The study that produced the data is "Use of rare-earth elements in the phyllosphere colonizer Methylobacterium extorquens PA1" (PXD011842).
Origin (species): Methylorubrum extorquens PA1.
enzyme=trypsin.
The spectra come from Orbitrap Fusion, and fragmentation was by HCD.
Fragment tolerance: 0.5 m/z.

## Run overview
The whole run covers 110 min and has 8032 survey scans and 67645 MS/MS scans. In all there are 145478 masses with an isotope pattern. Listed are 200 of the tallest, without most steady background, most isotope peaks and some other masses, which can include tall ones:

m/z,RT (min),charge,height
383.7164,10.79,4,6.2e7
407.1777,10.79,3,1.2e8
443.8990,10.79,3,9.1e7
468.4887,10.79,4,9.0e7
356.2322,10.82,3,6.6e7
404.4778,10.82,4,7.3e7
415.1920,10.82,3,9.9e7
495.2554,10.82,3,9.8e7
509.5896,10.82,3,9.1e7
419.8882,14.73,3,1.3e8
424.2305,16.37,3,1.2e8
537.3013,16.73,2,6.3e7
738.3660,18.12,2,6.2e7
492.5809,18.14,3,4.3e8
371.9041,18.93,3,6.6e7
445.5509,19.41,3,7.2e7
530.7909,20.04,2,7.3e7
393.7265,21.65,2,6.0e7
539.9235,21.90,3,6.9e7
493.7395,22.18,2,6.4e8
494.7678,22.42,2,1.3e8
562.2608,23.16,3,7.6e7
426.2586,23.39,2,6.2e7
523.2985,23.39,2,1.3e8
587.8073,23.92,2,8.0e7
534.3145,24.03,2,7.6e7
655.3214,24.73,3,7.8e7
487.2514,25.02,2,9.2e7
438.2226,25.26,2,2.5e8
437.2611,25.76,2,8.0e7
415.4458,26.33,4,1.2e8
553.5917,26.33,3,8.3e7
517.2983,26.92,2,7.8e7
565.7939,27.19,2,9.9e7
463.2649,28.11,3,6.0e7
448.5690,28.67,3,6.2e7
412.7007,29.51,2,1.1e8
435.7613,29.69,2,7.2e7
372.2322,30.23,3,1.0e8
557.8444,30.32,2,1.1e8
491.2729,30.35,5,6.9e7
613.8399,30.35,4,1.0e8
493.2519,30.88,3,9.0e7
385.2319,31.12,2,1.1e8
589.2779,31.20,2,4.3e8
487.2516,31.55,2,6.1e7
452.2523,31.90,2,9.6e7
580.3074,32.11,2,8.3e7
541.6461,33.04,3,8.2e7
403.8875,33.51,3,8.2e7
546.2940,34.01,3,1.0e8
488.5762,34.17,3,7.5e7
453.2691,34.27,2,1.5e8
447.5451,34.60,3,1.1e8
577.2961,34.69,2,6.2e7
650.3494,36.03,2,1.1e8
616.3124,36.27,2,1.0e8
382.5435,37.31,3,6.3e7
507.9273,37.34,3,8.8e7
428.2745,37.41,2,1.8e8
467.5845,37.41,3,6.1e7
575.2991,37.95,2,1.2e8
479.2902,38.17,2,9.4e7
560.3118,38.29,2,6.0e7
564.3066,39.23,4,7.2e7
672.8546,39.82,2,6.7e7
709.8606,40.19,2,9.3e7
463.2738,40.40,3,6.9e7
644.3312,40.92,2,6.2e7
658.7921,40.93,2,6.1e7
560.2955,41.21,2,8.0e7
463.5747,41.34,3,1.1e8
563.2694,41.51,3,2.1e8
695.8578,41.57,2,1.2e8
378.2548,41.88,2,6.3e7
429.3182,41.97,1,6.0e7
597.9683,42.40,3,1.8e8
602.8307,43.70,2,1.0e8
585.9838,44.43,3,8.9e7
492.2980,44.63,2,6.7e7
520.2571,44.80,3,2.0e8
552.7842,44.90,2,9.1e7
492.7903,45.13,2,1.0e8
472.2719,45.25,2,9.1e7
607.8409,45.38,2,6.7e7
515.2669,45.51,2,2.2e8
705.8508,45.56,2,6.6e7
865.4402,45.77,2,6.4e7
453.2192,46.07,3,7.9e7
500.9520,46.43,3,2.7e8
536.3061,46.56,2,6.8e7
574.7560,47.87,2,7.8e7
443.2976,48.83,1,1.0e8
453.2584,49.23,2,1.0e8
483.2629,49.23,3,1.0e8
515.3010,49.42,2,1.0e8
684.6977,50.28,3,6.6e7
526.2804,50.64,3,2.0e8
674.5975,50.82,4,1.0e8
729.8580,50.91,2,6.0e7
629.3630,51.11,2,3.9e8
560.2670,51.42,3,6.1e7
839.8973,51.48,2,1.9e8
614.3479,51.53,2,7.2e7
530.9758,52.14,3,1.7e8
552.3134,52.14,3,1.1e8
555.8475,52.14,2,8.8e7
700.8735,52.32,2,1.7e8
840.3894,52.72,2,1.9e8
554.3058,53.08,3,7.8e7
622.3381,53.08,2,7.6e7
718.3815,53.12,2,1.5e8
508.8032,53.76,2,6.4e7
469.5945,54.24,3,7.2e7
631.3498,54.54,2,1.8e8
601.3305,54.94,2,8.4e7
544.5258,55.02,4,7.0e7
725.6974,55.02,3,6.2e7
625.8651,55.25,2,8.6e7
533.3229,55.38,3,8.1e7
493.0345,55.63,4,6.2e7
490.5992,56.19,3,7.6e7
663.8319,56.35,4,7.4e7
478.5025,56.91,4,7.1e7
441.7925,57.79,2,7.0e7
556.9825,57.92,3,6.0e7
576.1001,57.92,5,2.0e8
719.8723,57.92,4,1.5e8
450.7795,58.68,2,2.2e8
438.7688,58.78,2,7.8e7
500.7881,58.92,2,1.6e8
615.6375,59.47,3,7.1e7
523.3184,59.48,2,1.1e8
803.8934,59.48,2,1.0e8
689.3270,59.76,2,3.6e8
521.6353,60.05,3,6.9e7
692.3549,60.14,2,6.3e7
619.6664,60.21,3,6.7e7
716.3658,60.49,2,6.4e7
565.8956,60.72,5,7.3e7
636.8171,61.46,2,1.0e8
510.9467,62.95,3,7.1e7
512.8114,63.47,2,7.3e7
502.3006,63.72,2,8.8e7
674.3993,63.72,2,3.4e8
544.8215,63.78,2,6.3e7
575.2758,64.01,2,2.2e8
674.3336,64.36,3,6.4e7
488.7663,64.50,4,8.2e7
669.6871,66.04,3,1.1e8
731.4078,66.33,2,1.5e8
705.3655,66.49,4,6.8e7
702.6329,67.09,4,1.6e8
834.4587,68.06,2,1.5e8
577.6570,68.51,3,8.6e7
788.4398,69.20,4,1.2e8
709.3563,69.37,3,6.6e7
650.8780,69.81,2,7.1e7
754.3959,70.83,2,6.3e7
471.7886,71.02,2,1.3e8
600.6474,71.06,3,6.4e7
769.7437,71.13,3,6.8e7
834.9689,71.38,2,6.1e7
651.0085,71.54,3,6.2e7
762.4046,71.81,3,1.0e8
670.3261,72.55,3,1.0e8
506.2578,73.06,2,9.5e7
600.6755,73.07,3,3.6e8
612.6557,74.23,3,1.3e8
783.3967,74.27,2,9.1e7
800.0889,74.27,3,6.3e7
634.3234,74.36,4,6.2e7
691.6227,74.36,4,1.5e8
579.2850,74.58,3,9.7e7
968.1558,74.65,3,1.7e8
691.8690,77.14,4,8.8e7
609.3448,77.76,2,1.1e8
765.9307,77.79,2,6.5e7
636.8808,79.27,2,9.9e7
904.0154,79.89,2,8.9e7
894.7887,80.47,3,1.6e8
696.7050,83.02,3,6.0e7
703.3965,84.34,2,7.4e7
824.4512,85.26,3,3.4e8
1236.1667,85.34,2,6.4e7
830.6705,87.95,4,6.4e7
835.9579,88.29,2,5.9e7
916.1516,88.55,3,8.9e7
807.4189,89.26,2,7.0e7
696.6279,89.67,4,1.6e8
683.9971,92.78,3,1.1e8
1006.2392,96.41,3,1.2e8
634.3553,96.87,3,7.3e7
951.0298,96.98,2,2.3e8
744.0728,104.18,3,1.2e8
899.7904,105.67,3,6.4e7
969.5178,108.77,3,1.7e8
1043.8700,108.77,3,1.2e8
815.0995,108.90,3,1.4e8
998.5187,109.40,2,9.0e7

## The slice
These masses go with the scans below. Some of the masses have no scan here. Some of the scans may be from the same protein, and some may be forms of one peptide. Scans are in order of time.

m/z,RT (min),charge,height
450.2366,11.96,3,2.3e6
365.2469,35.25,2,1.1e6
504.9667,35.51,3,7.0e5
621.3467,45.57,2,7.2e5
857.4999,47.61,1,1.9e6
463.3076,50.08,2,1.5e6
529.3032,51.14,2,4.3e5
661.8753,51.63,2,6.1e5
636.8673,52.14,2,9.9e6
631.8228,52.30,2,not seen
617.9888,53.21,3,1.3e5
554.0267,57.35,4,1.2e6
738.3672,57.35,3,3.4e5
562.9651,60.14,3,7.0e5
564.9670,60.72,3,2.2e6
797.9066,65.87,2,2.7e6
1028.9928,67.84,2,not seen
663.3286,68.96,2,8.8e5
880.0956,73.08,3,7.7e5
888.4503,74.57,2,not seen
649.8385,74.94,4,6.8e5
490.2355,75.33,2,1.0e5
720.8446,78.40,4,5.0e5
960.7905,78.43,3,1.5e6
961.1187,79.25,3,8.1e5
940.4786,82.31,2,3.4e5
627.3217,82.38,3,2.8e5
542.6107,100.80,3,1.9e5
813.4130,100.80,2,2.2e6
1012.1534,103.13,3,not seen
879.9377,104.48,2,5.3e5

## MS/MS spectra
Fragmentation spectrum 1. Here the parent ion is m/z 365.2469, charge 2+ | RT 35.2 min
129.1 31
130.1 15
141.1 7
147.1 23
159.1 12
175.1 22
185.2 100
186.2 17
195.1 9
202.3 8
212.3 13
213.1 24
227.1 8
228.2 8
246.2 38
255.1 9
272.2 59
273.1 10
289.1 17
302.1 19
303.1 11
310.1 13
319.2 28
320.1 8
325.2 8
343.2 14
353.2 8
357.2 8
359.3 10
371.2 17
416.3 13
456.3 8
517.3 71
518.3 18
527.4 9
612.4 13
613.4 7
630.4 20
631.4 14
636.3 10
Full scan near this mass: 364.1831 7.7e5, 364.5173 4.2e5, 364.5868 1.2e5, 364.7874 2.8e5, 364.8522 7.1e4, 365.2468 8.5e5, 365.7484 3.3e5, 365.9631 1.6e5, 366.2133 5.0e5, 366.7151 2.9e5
Interpreted peaks: 147.1 y1, 246.2 y2, 359.3 y3, 416.3 y4, 517.3 y5, 630.4 y6, 213.1 b2, 371.2 b4, 129.1 y1-H2O, 228.2 y2-H2O, 612.4 y6-H2O, 195.1 b2-H2O, 353.2 b4-H2O, 185.2 a2, 343.2 a4, 357.2 p-NH3++, 518.3 y5 isotope
Proposed sequence: VLTGLVK, near certain

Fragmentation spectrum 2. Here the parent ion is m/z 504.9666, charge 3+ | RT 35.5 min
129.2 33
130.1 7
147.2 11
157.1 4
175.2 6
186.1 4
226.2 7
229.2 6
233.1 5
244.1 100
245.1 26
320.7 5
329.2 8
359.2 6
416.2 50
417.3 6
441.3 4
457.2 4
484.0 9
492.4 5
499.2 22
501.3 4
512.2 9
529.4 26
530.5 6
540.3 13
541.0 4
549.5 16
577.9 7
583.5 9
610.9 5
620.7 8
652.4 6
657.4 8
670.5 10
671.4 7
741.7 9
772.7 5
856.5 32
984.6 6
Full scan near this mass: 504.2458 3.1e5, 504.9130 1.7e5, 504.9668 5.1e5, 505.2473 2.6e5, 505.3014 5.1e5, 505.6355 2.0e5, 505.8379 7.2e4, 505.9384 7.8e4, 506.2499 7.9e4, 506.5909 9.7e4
Interpreted peaks: 175.2 y1, 359.2 y3, 416.2 y4, 529.4 y5, 657.4 y6, 501.3 y10++, 512.2 b4, 583.5 b5, 741.7 b7, 856.5 b8, 984.6 b9, 549.5 b10++, 577.9 b11++, 157.1 y1-H2O, 229.2 y2-NH3, 652.4 b6-H2O, 484.0 b9-H2O++, 540.3 b10-H2O++, 129.2 a1, 499.2 p-H2O+++, 417.3 y4 isotope, 530.5 y5 isotope
Proposed sequence: RIIEASADKLGIAR, near certain

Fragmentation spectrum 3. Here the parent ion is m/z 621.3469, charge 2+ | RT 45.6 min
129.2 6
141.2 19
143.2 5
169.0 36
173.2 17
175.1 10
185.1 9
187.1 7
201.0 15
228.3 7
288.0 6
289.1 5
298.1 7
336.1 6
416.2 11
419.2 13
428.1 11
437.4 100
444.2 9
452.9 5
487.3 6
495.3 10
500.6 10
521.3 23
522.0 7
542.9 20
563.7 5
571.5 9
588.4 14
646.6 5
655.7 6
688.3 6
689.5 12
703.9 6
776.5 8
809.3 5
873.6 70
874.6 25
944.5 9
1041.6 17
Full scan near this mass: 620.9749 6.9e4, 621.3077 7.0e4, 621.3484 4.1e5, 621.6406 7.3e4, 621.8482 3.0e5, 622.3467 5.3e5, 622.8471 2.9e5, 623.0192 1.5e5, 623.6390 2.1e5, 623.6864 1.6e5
Interpreted peaks: 175.1 y1, 416.2 y4, 487.3 y5, 588.4 y6, 689.5 y7, 776.5 y8, 873.6 y9, 437.4 y9++, 944.5 y10, 1041.6 y11, 521.3 y11++, 201.0 b2, 298.1 b3, 571.5 y6-NH3, 173.2 a2, 874.6 y9 isotope
Proposed sequence: SLPAPSTTALAGR, near certain

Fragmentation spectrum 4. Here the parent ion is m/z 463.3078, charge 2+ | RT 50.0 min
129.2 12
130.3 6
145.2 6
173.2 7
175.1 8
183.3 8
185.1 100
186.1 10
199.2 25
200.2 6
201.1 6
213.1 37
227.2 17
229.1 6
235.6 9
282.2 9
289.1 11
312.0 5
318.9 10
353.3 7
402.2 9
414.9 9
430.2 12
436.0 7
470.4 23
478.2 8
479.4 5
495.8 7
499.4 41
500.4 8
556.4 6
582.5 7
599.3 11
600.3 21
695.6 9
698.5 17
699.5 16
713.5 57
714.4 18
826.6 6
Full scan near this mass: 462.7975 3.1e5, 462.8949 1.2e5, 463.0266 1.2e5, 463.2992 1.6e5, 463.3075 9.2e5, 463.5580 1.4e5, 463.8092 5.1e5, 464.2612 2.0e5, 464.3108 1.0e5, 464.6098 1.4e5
Interpreted peaks: 289.1 y3, 402.2 y4, 499.4 y5, 600.3 y6, 713.5 y7, 826.6 y8, 213.1 b2, 129.2 y1-H2O, 201.1 y2-NH3, 582.5 y6-H2O, 185.1 a2, 500.4 y5 isotope, 714.4 y7 isotope
Proposed sequence: VILTPLAAK, near certain

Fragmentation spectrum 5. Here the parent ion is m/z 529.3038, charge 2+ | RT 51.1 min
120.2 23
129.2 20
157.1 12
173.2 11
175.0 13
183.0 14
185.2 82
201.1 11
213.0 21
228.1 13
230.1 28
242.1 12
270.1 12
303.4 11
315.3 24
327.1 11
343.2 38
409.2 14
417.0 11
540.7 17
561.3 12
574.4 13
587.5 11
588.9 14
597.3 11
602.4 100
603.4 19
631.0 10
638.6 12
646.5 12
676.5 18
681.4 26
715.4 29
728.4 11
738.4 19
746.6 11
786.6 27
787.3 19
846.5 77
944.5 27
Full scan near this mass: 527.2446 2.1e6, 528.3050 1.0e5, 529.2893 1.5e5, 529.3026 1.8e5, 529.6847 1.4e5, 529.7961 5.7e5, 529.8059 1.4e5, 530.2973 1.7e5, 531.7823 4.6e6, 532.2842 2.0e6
Interpreted peaks: 175.0 y1, 602.4 y6, 715.4 y7, 786.6 y8, 944.5 y10, 201.1 b2, 343.2 b4, 157.1 y1-H2O, 183.0 b2-H2O, 173.2 a2, 315.3 a4, 603.4 y6 isotope
Proposed sequence: LSAALAELGGR, near certain

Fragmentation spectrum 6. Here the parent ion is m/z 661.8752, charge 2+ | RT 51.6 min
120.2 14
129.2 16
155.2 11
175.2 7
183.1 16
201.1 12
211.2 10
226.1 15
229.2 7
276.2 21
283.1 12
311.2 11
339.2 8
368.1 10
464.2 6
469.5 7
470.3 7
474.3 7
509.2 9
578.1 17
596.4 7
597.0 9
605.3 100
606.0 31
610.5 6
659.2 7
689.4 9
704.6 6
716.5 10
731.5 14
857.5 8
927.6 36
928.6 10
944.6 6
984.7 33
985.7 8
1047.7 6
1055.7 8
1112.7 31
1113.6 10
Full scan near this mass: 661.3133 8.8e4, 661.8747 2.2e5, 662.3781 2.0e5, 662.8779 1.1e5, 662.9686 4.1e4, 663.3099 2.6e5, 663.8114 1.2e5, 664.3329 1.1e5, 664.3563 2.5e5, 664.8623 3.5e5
Interpreted peaks: 175.2 y1, 276.2 y2, 731.5 y7, 927.6 y9, 464.2 y9++, 984.7 y10, 1055.7 y11, 1112.7 y12, 605.3 y13++, 211.2 b2, 339.2 b4, 1047.7 b12, 596.4 y13-H2O++, 183.1 a2, 311.2 a4, 928.6 y9 isotope, 985.7 y10 isotope, 1113.6 y12 isotope
Proposed sequence: LPGAGPVAGVVETR, near certain

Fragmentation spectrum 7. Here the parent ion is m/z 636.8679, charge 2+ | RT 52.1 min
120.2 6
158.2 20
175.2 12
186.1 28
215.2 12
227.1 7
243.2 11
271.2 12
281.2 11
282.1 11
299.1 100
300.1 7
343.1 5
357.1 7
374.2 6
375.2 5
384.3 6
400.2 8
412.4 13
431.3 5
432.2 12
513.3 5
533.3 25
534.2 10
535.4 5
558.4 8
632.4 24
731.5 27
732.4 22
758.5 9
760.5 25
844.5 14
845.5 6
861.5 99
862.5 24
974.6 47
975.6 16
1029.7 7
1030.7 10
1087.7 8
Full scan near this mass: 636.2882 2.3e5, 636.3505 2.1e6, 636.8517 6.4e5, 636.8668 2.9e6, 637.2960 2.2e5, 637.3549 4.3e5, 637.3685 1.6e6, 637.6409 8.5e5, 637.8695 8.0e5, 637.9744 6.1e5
Interpreted peaks: 175.2 y1, 375.2 y3, 432.2 y4, 533.3 y5, 632.4 y6, 760.5 y7, 861.5 y8, 431.3 y8++, 974.6 y9, 1087.7 y10, 186.1 b2, 299.1 b3, 412.4 b4, 513.3 b5, 357.1 y3-H2O, 844.5 y8-NH3, 281.2 b3-H2O, 271.2 a3, 384.3 a4, 158.2 a2 or y1-NH3, 534.2 y5 isotope, 845.5 y8-NH3 isotope, 862.5 y8 isotope, 975.6 y9 isotope
Proposed sequence: NALITQVTGTVR, near certain

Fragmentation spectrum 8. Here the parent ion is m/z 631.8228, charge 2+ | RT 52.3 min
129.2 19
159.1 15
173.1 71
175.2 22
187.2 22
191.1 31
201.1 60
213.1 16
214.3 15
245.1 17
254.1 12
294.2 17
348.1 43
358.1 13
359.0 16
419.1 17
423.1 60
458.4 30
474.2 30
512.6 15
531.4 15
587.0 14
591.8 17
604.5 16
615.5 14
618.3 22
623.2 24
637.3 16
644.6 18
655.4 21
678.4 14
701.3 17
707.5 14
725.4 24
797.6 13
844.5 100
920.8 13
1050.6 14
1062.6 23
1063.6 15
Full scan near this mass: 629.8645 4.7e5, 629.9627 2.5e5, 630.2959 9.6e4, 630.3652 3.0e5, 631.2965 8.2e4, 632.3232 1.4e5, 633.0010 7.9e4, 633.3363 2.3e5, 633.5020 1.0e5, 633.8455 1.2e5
Interpreted peaks: 175.2 y1, 474.2 y4, 844.5 y8, 423.1 y8++, 458.4 y9++, 1062.6 y10, 201.1 b2, 348.1 b3, 419.1 b4, 173.1 a2, 1063.6 y10 isotope
Proposed sequence: TVFAPSADLADR, likely

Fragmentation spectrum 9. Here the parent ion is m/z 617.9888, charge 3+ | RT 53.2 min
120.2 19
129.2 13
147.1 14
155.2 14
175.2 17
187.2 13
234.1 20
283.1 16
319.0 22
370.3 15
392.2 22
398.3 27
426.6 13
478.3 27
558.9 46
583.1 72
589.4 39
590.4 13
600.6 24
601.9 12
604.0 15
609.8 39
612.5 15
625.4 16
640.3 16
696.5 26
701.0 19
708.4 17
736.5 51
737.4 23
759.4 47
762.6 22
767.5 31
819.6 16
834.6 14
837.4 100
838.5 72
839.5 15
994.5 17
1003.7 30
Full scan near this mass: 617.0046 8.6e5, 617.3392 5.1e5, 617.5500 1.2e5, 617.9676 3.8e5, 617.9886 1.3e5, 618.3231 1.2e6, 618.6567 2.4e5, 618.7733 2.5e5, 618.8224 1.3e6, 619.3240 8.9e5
Interpreted peaks: 147.1 y1, 392.2 y4, 834.6 y9, 558.9 y12++, 762.6 y15++, 589.4 b5, 736.5 b6, 759.4 b15++, 129.2 y1-H2O, 187.2 y2-NH3, 708.4 a6, 120.2 Imm-F, 590.4 b5 isotope, 737.4 b6 isotope
Proposed sequence: TRAFIFPGQGSQAVGMGK, very likely

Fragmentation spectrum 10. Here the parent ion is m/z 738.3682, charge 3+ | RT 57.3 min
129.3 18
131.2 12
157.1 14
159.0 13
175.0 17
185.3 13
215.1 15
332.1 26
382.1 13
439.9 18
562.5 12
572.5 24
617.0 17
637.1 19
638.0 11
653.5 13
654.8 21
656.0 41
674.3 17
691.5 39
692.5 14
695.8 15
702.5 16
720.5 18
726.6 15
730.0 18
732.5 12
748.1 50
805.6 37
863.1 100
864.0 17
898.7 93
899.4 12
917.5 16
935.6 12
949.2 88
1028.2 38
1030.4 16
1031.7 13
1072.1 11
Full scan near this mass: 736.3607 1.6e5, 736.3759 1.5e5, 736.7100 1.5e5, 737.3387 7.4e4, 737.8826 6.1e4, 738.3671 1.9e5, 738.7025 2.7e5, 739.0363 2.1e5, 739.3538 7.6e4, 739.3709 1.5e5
Interpreted peaks: 175.0 y1, 439.9 y7++, 656.0 y10++, 691.5 y11++, 748.1 y12++, 805.6 y13++, 863.1 y14++, 898.7 y15++, 949.2 y16++, 1028.2 y18++, 157.1 y1-H2O, 131.2 a2, 732.5 p-H2O+++
Proposed sequence: ASGTTADDLAWFVPHQANRR, near certain

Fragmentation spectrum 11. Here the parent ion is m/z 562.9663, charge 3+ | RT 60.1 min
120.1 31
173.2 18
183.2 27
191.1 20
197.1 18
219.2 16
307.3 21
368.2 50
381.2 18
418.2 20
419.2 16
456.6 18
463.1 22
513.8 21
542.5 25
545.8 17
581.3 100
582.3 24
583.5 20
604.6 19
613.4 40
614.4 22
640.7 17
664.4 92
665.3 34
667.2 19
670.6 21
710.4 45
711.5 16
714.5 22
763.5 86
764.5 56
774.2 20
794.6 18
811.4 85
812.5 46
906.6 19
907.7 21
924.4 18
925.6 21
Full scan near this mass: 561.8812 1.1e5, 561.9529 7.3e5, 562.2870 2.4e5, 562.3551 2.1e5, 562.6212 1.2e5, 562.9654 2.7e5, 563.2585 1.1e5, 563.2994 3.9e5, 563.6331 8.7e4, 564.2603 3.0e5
Interpreted peaks: 418.2 y3, 581.3 y4, 710.4 y5, 811.4 y6, 924.4 y7, 463.1 y7++, 219.2 b4++, 664.4 b7, 763.5 b8, 582.3 y4 isotope, 665.3 b7 isotope, 711.5 y5 isotope, 812.5 y6 isotope
Proposed sequence: LHSVLGGVLTEYENR, near certain

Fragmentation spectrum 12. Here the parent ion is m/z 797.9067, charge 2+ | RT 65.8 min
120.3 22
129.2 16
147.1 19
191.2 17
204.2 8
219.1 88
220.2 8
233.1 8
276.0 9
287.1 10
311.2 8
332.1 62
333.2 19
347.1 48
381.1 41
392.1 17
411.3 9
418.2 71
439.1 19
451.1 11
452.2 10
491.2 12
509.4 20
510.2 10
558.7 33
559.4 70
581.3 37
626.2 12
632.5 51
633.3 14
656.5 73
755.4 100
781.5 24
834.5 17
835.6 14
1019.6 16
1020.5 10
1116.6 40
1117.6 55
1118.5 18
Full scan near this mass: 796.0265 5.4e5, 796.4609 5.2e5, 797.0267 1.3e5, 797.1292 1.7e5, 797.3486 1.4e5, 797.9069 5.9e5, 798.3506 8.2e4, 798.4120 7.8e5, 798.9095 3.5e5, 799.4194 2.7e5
Relative to scan 9, the neutral mass is about 257.15 Da lighter. Recurring here: scan 9's y1, y4, y9 and y12++. Moved by the same mass: that scan's b5 to 332.1 (b3 here).
Interpreted peaks: 147.1 y1, 204.2 y2, 392.1 y4, 491.2 y5, 834.5 y9, 418.2 y9++, 1019.6 y11, 1116.6 y12, 558.7 y12++, 632.5 y13++, 219.1 b2, 332.1 b3, 129.2 y1-H2O, 191.2 a2, 120.3 Imm-F, 1020.5 y11 isotope
Proposed sequence: AFIFPGQGSQAVGMGK, near certain

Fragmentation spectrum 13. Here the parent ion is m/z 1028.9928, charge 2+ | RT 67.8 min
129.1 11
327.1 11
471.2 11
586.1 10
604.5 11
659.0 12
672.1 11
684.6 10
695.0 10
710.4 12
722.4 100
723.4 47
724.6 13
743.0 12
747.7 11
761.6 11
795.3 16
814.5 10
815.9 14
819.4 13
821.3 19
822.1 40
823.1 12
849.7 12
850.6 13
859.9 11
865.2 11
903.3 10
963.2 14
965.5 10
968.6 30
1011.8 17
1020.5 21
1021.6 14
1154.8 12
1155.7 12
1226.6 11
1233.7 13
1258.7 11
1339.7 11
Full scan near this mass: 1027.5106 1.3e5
Interpreted peaks: 722.4 y6, 821.3 y7, 968.6 y8, 1154.8 y9, 604.5 b7, 903.3 b10, 849.7 b16++, 586.1 b7-H2O, 814.5 b9-H2O, 471.2 b6-H2O or y4-NH3, 723.4 y6 isotope
Proposed sequence: ASGTTADDLAWFVPHQANR, very likely

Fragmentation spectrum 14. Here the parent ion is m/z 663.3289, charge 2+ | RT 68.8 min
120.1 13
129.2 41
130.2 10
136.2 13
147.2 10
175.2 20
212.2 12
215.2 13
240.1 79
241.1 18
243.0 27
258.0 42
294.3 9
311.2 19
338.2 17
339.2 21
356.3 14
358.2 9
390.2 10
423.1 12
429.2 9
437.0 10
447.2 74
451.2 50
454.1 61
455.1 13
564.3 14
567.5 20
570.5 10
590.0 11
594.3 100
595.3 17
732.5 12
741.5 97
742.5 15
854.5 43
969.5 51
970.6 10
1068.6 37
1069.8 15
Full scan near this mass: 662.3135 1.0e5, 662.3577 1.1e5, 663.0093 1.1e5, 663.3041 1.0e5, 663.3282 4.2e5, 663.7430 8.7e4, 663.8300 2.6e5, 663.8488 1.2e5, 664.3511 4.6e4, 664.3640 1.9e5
Interpreted peaks: 175.2 y1, 390.2 y3, 447.2 y4, 594.3 y5, 741.5 y6, 854.5 y7, 969.5 y8, 1068.6 y9, 258.0 b2, 732.5 b6, 429.2 y4-H2O, 590.0 y10-H2O++, 240.1 b2-H2O, 339.2 b3-H2O, 120.1 Imm-F, 595.3 y5 isotope, 742.5 y6 isotope, 970.6 y8 isotope, 1069.8 y9 isotope
Proposed sequence: EQVDLFFGTNR, near certain

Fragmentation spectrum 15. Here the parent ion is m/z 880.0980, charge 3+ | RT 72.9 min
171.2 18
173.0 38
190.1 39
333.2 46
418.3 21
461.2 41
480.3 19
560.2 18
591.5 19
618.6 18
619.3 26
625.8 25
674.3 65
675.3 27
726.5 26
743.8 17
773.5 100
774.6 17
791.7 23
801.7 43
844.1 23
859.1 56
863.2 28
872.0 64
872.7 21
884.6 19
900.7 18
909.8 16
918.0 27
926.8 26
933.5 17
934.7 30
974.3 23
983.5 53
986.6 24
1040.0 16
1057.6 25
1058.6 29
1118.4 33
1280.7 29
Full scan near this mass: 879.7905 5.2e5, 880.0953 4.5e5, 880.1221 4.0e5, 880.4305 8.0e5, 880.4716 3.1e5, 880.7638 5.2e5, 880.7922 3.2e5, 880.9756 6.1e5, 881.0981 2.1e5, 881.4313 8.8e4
Interpreted peaks: 333.2 y3, 461.2 y4, 560.2 y5, 674.3 y6, 773.5 y7, 872.7 y8, 986.6 y9, 1057.6 y10, 1118.4 b9, 791.7 b13++, 933.5 b16++, 1040.0 b18++, 974.3 b17-H2O++ or b17-NH3++, 675.3 y6 isotope, 774.6 y7 isotope
Proposed sequence: AIEWREDSMSTQFANVVNVQGTR, very likely

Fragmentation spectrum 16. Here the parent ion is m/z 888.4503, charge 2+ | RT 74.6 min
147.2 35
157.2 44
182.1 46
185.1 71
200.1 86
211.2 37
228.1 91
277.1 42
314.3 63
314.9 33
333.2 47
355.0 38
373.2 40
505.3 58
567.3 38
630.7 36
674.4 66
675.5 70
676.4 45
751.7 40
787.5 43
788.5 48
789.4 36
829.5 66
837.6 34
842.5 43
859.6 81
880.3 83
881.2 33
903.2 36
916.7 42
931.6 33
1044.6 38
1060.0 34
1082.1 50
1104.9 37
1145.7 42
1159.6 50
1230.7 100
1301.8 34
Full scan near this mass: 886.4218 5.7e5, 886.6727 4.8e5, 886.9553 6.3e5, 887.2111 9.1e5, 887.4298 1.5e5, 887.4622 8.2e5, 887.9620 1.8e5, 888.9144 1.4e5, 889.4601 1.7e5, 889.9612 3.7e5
Interpreted peaks: 674.4 y6, 787.5 y7, 1044.6 y10, 228.1 b2, 1159.6 b11, 157.2 y1-H2O, 200.1 a2, 880.3 p-NH3++
Proposed sequence: QVFEEVDAALGQNLSR, very likely

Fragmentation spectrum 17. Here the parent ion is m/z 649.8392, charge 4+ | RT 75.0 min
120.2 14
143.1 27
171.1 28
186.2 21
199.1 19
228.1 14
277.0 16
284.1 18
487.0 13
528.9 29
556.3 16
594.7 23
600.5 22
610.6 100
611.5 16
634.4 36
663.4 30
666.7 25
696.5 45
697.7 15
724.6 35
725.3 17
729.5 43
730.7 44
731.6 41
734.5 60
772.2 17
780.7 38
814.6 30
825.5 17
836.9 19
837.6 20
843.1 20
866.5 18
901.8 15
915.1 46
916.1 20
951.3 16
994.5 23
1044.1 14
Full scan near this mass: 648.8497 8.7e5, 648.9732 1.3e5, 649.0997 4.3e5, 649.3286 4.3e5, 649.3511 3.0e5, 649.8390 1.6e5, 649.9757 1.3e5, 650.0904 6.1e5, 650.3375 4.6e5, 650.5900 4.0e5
Interpreted peaks: 487.0 y9++, 724.6 y13++, 866.5 y15++, 915.1 y16++, 634.4 y17+++, 663.4 y18+++, 696.5 y19+++, 171.1 b2, 284.1 b3, 143.1 a2, 837.6 a9, 610.6 y16+++ or b6, 120.2 Imm-F
Proposed sequence: AVLLNVSAPFHC[+57.0215]ALMAPAAEAMRR, very likely

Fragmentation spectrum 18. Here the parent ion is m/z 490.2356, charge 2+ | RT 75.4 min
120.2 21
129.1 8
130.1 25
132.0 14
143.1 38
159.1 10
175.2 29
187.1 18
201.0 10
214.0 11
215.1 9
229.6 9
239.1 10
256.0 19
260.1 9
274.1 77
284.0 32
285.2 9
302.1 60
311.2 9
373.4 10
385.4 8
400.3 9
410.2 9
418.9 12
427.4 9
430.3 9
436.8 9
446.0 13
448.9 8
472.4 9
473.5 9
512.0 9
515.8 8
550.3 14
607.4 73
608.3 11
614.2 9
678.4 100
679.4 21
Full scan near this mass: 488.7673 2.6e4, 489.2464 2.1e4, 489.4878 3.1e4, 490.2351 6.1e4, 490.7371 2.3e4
Interpreted peaks: 175.2 y1, 550.3 y4, 607.4 y5, 678.4 y6, 302.1 b2, 430.3 b4, 385.4 y3-H2O, 284.0 b2-H2O, 274.1 a2, 120.2 Imm-F, 159.1 Imm-W, 608.3 y5 isotope, 679.4 y6 isotope
Proposed sequence: DWAGFLDR, near certain

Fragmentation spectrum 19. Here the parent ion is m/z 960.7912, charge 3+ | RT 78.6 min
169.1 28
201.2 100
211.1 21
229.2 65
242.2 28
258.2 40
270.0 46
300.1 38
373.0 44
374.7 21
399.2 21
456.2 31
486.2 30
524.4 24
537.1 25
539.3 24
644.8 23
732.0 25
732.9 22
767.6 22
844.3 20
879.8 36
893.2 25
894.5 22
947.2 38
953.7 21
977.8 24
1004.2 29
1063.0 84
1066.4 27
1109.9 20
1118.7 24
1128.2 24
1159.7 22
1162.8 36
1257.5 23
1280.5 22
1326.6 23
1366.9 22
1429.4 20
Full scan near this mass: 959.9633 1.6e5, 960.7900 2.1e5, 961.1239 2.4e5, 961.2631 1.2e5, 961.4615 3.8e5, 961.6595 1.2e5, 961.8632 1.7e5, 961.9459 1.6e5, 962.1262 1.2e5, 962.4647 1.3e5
Interpreted peaks: 456.2 y4, 1066.4 y11, 977.8 y19++, 1162.8 y23++, 1326.6 y27++, 229.2 b2, 300.1 b3, 486.2 b5, 732.0 y15-H2O++, 211.1 b2-H2O, 539.3 b6-H2O, 201.2 a2
Proposed sequence: DIAGEAAEGLVC[+57.0215]DVANDNGGGQVVLSGHR, very likely

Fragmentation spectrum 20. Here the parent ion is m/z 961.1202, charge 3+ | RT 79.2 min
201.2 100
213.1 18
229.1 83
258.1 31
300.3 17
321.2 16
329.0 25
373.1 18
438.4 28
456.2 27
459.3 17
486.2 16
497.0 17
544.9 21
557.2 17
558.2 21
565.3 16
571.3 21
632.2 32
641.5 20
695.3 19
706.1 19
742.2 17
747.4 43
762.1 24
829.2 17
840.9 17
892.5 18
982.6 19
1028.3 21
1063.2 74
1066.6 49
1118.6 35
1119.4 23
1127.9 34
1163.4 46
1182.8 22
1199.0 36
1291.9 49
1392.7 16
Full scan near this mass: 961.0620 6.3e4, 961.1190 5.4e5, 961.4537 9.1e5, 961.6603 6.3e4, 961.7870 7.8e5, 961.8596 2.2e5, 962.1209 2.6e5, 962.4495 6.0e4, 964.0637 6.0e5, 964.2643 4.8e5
Interpreted peaks: none
Proposed sequence: none found

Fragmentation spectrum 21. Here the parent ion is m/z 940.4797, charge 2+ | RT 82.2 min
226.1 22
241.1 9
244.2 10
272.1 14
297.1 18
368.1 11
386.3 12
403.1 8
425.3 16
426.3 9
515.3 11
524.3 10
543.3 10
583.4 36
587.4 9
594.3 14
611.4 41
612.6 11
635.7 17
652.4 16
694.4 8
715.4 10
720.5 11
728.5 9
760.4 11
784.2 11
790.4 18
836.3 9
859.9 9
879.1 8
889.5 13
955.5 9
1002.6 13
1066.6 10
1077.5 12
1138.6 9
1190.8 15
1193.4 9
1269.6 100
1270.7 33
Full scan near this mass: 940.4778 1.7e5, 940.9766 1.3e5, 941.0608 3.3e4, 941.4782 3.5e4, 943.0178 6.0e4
Interpreted peaks: 272.1 y2, 790.4 y7, 889.5 y8, 1002.6 y9, 1269.6 y12, 635.7 y12++, 728.5 y13++, 297.1 b3, 368.1 b4, 425.3 b5, 611.4 b6, 715.4 y6-H2O, 594.3 b6-NH3, 583.4 a6, 612.6 b6 isotope, 1270.7 y12 isotope
Proposed sequence: APQAGWPGLLVGDMSQPR, very likely

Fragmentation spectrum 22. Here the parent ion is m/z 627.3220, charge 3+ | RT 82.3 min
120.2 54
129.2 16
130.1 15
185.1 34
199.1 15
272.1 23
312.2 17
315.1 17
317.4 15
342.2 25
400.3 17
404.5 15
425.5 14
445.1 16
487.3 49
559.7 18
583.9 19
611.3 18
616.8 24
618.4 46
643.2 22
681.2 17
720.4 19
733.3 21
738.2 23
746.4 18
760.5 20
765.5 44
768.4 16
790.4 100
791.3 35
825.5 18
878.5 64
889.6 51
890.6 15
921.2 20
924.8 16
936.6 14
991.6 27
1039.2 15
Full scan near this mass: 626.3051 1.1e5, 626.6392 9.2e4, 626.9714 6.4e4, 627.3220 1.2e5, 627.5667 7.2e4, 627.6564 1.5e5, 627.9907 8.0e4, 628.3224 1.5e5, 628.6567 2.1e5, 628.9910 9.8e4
Same neutral mass as scan 21, in a different charge state and at about the same time. Shared peaks include that scan's b6, y2, y7 and y8.
Interpreted peaks: 272.1 y2, 400.3 y3, 487.3 y4, 618.4 y5, 733.3 y6, 790.4 y7, 889.6 y8, 611.3 b6, 765.5 b8, 878.5 b9, 991.6 b10, 791.3 y7 isotope, 890.6 y8 isotope
Proposed sequence: APQAGWPGLLVGDMSQPR, near certain

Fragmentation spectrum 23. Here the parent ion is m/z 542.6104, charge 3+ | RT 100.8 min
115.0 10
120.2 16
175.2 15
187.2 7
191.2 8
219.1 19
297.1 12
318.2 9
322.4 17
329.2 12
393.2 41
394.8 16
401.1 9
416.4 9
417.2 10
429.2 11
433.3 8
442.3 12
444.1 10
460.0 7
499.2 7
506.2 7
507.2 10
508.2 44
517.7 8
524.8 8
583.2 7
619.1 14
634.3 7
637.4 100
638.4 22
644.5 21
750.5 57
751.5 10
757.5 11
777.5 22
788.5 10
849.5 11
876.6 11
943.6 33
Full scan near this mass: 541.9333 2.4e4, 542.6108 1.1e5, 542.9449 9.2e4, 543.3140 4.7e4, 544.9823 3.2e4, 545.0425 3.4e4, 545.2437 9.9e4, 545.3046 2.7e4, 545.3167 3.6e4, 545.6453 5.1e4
Interpreted peaks: 175.2 y1, 393.2 y3, 508.2 y4, 637.4 y5, 750.5 y6, 849.5 y7, 583.2 y10++, 219.1 b2, 318.2 b3, 777.5 b8, 876.6 b9, 416.4 y7-H2O++, 191.2 a2, 120.2 Imm-F, 638.4 y5 isotope, 751.5 y6 isotope
Proposed sequence: FAVGSVTDVIEDAFR, near certain

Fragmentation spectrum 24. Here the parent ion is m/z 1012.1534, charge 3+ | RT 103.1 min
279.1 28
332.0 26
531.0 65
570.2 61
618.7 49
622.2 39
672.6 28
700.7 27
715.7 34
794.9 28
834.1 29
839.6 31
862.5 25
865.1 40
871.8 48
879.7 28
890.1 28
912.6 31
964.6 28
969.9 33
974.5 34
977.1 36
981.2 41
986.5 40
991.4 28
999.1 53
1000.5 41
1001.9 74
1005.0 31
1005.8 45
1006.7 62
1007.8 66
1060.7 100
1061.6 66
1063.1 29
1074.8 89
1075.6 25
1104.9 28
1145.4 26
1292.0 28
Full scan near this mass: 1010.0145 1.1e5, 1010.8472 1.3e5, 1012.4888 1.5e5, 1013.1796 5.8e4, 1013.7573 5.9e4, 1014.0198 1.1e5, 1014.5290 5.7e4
Interpreted peaks: 862.5 y8, 1060.7 y10, 531.0 y10++, 1074.8 y21++, 279.1 b2, 879.7 y25-H2O+++, 1005.8 p-H2O+++, 1061.6 y10 isotope
Proposed sequence: FMTDDEFPPLHFAGPDGVPTGFAVELAR selected as M+1, toss-up

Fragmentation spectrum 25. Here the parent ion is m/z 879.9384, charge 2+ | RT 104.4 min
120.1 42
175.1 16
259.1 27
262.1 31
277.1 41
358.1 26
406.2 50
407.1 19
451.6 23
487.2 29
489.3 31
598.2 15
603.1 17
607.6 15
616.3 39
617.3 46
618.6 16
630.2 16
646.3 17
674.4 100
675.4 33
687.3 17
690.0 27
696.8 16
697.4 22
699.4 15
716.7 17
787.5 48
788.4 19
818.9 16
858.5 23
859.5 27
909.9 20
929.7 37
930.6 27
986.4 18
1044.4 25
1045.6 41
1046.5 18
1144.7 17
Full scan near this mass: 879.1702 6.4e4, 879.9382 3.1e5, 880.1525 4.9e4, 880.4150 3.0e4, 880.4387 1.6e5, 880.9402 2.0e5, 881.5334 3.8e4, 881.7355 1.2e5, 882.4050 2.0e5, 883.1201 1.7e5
Relative to scan 16, the neutral mass is about 17.02 Da lighter. Recurring here: that scan's y6, y7 and y10.
Interpreted peaks: 175.1 y1, 262.1 y2, 489.3 y4, 617.3 y5, 674.4 y6, 787.5 y7, 858.5 y8, 929.7 y9, 1044.4 y10, 358.1 b3, 487.2 b4, 616.3 b5, 598.2 b5-H2O, 697.4 b6-H2O, 687.3 a6, 120.1 Imm-F, 675.4 y6 isotope, 788.4 y7 isotope, 930.6 y9 isotope
Proposed sequence: [-17.0265]-QVFEEVDAALGQNLSR, near certain

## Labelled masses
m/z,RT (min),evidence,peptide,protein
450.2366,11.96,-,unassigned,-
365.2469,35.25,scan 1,VLTGLVK,fabD
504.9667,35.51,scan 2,RIIEASADKLGIAR,fabH
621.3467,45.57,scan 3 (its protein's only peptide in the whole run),SLPAPSTTALAGR,Transporter substrate-binding domain-containing protein (A0AAX3WAR9) (rests on one peptide)
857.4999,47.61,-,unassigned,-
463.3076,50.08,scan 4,VILTPLAAK,DUF3467 domain-containing protein (A0A1S1P4G4)
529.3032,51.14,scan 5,LSAALAELGGR,Glycosyl transferase family 2 (B7L0W5)
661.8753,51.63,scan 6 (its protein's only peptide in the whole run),LPGAGPVAGVVETR,bcsN (rests on one peptide)
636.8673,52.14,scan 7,NALITQVTGTVR,fabD
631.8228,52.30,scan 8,TVFAPSADLADR (uncertain),"Glycosyl transferase family 2 (B7L0W5), if the peptide is right"
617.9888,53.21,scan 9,TRAFIFPGQGSQAVGMGK,fabD
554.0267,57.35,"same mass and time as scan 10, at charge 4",ASGTTADDLAWFVPHQANRR,fabH
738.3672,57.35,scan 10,ASGTTADDLAWFVPHQANRR,fabH
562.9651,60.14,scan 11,LHSVLGGVLTEYENR,DUF3467 domain-containing protein (A0A1S1P4G4)
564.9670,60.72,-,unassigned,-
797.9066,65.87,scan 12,AFIFPGQGSQAVGMGK,fabD
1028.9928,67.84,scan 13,ASGTTADDLAWFVPHQANR,fabH
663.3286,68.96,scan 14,EQVDLFFGTNR,DUF3467 domain-containing protein (A0A1S1P4G4)
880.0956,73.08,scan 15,AIEWREDSMSTQFANVVNVQGTR,DUF3467 domain-containing protein (A0A1S1P4G4)
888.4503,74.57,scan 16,QVFEEVDAALGQNLSR,fabD
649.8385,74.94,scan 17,AVLLNVSAPFHC[+57.0215]ALMAPAAEAMRR,fabD
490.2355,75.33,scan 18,DWAGFLDR,Glycosyl transferase family 2 (B7L0W5)
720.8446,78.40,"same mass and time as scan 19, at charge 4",DIAGEAAEGLVC[+57.0215]DVANDNGGGQVVLSGHR,fabD
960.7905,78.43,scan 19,DIAGEAAEGLVC[+57.0215]DVANDNGGGQVVLSGHR,fabD
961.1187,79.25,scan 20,unassigned,-
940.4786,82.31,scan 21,APQAGWPGLLVGDMSQPR,"Murein DD-endopeptidase, penicillin-insensitive (Modular protein) (A0A2N9AP13)"
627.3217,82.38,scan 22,APQAGWPGLLVGDMSQPR,"Murein DD-endopeptidase, penicillin-insensitive (Modular protein) (A0A2N9AP13)"
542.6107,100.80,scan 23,FAVGSVTDVIEDAFR,fabH
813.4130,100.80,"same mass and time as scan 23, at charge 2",FAVGSVTDVIEDAFR,fabH
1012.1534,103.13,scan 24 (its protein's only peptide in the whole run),FMTDDEFPPLHFAGPDGVPTGFAVELAR selected as M+1 (only a guess),"Transporter substrate-binding domain-containing protein (A0AAX3WAR9), if the peptide is right (rests on one peptide)"
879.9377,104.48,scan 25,[-17.0265]-QVFEEVDAALGQNLSR,fabD

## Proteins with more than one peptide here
- Scans 1, 7, 9, 12, 16, 17, 19 and 25: 7 peptides of Malonyl CoA-acyl carrier protein transacylase (fabD, A0AAX3WK24, Methylorubrum extorquens). These scans cover residues 2-19, 30-45, 148-176, 194-217, 248-259 and 283-289 of its 310 residues.
- Scans 2, 10, 13 and 23: 4 peptides of Beta-ketoacyl-[acyl-carrier-protein] synthase III (fabH, A0A1S1P7V4, Methylorubrum extorquens). These scans cover residues 224-271 of its 326 residues.
- Scans 4, 11, 14 and 15: 4 peptides of DUF3467 domain-containing protein (BK022_03055, A0A1S1P4G4, Methylorubrum extorquens). These scans cover residues 15-48, 66-74 and 76-90 of its 98 residues.
- Scans 5 and 18: 2 peptides of Glycosyl transferase family 2 (Mchl_2494, B7L0W5, Methylorubrum extorquens). These scans cover residues 403-413 and 805-812 of its 1059 residues. Scan 8 may belong here too.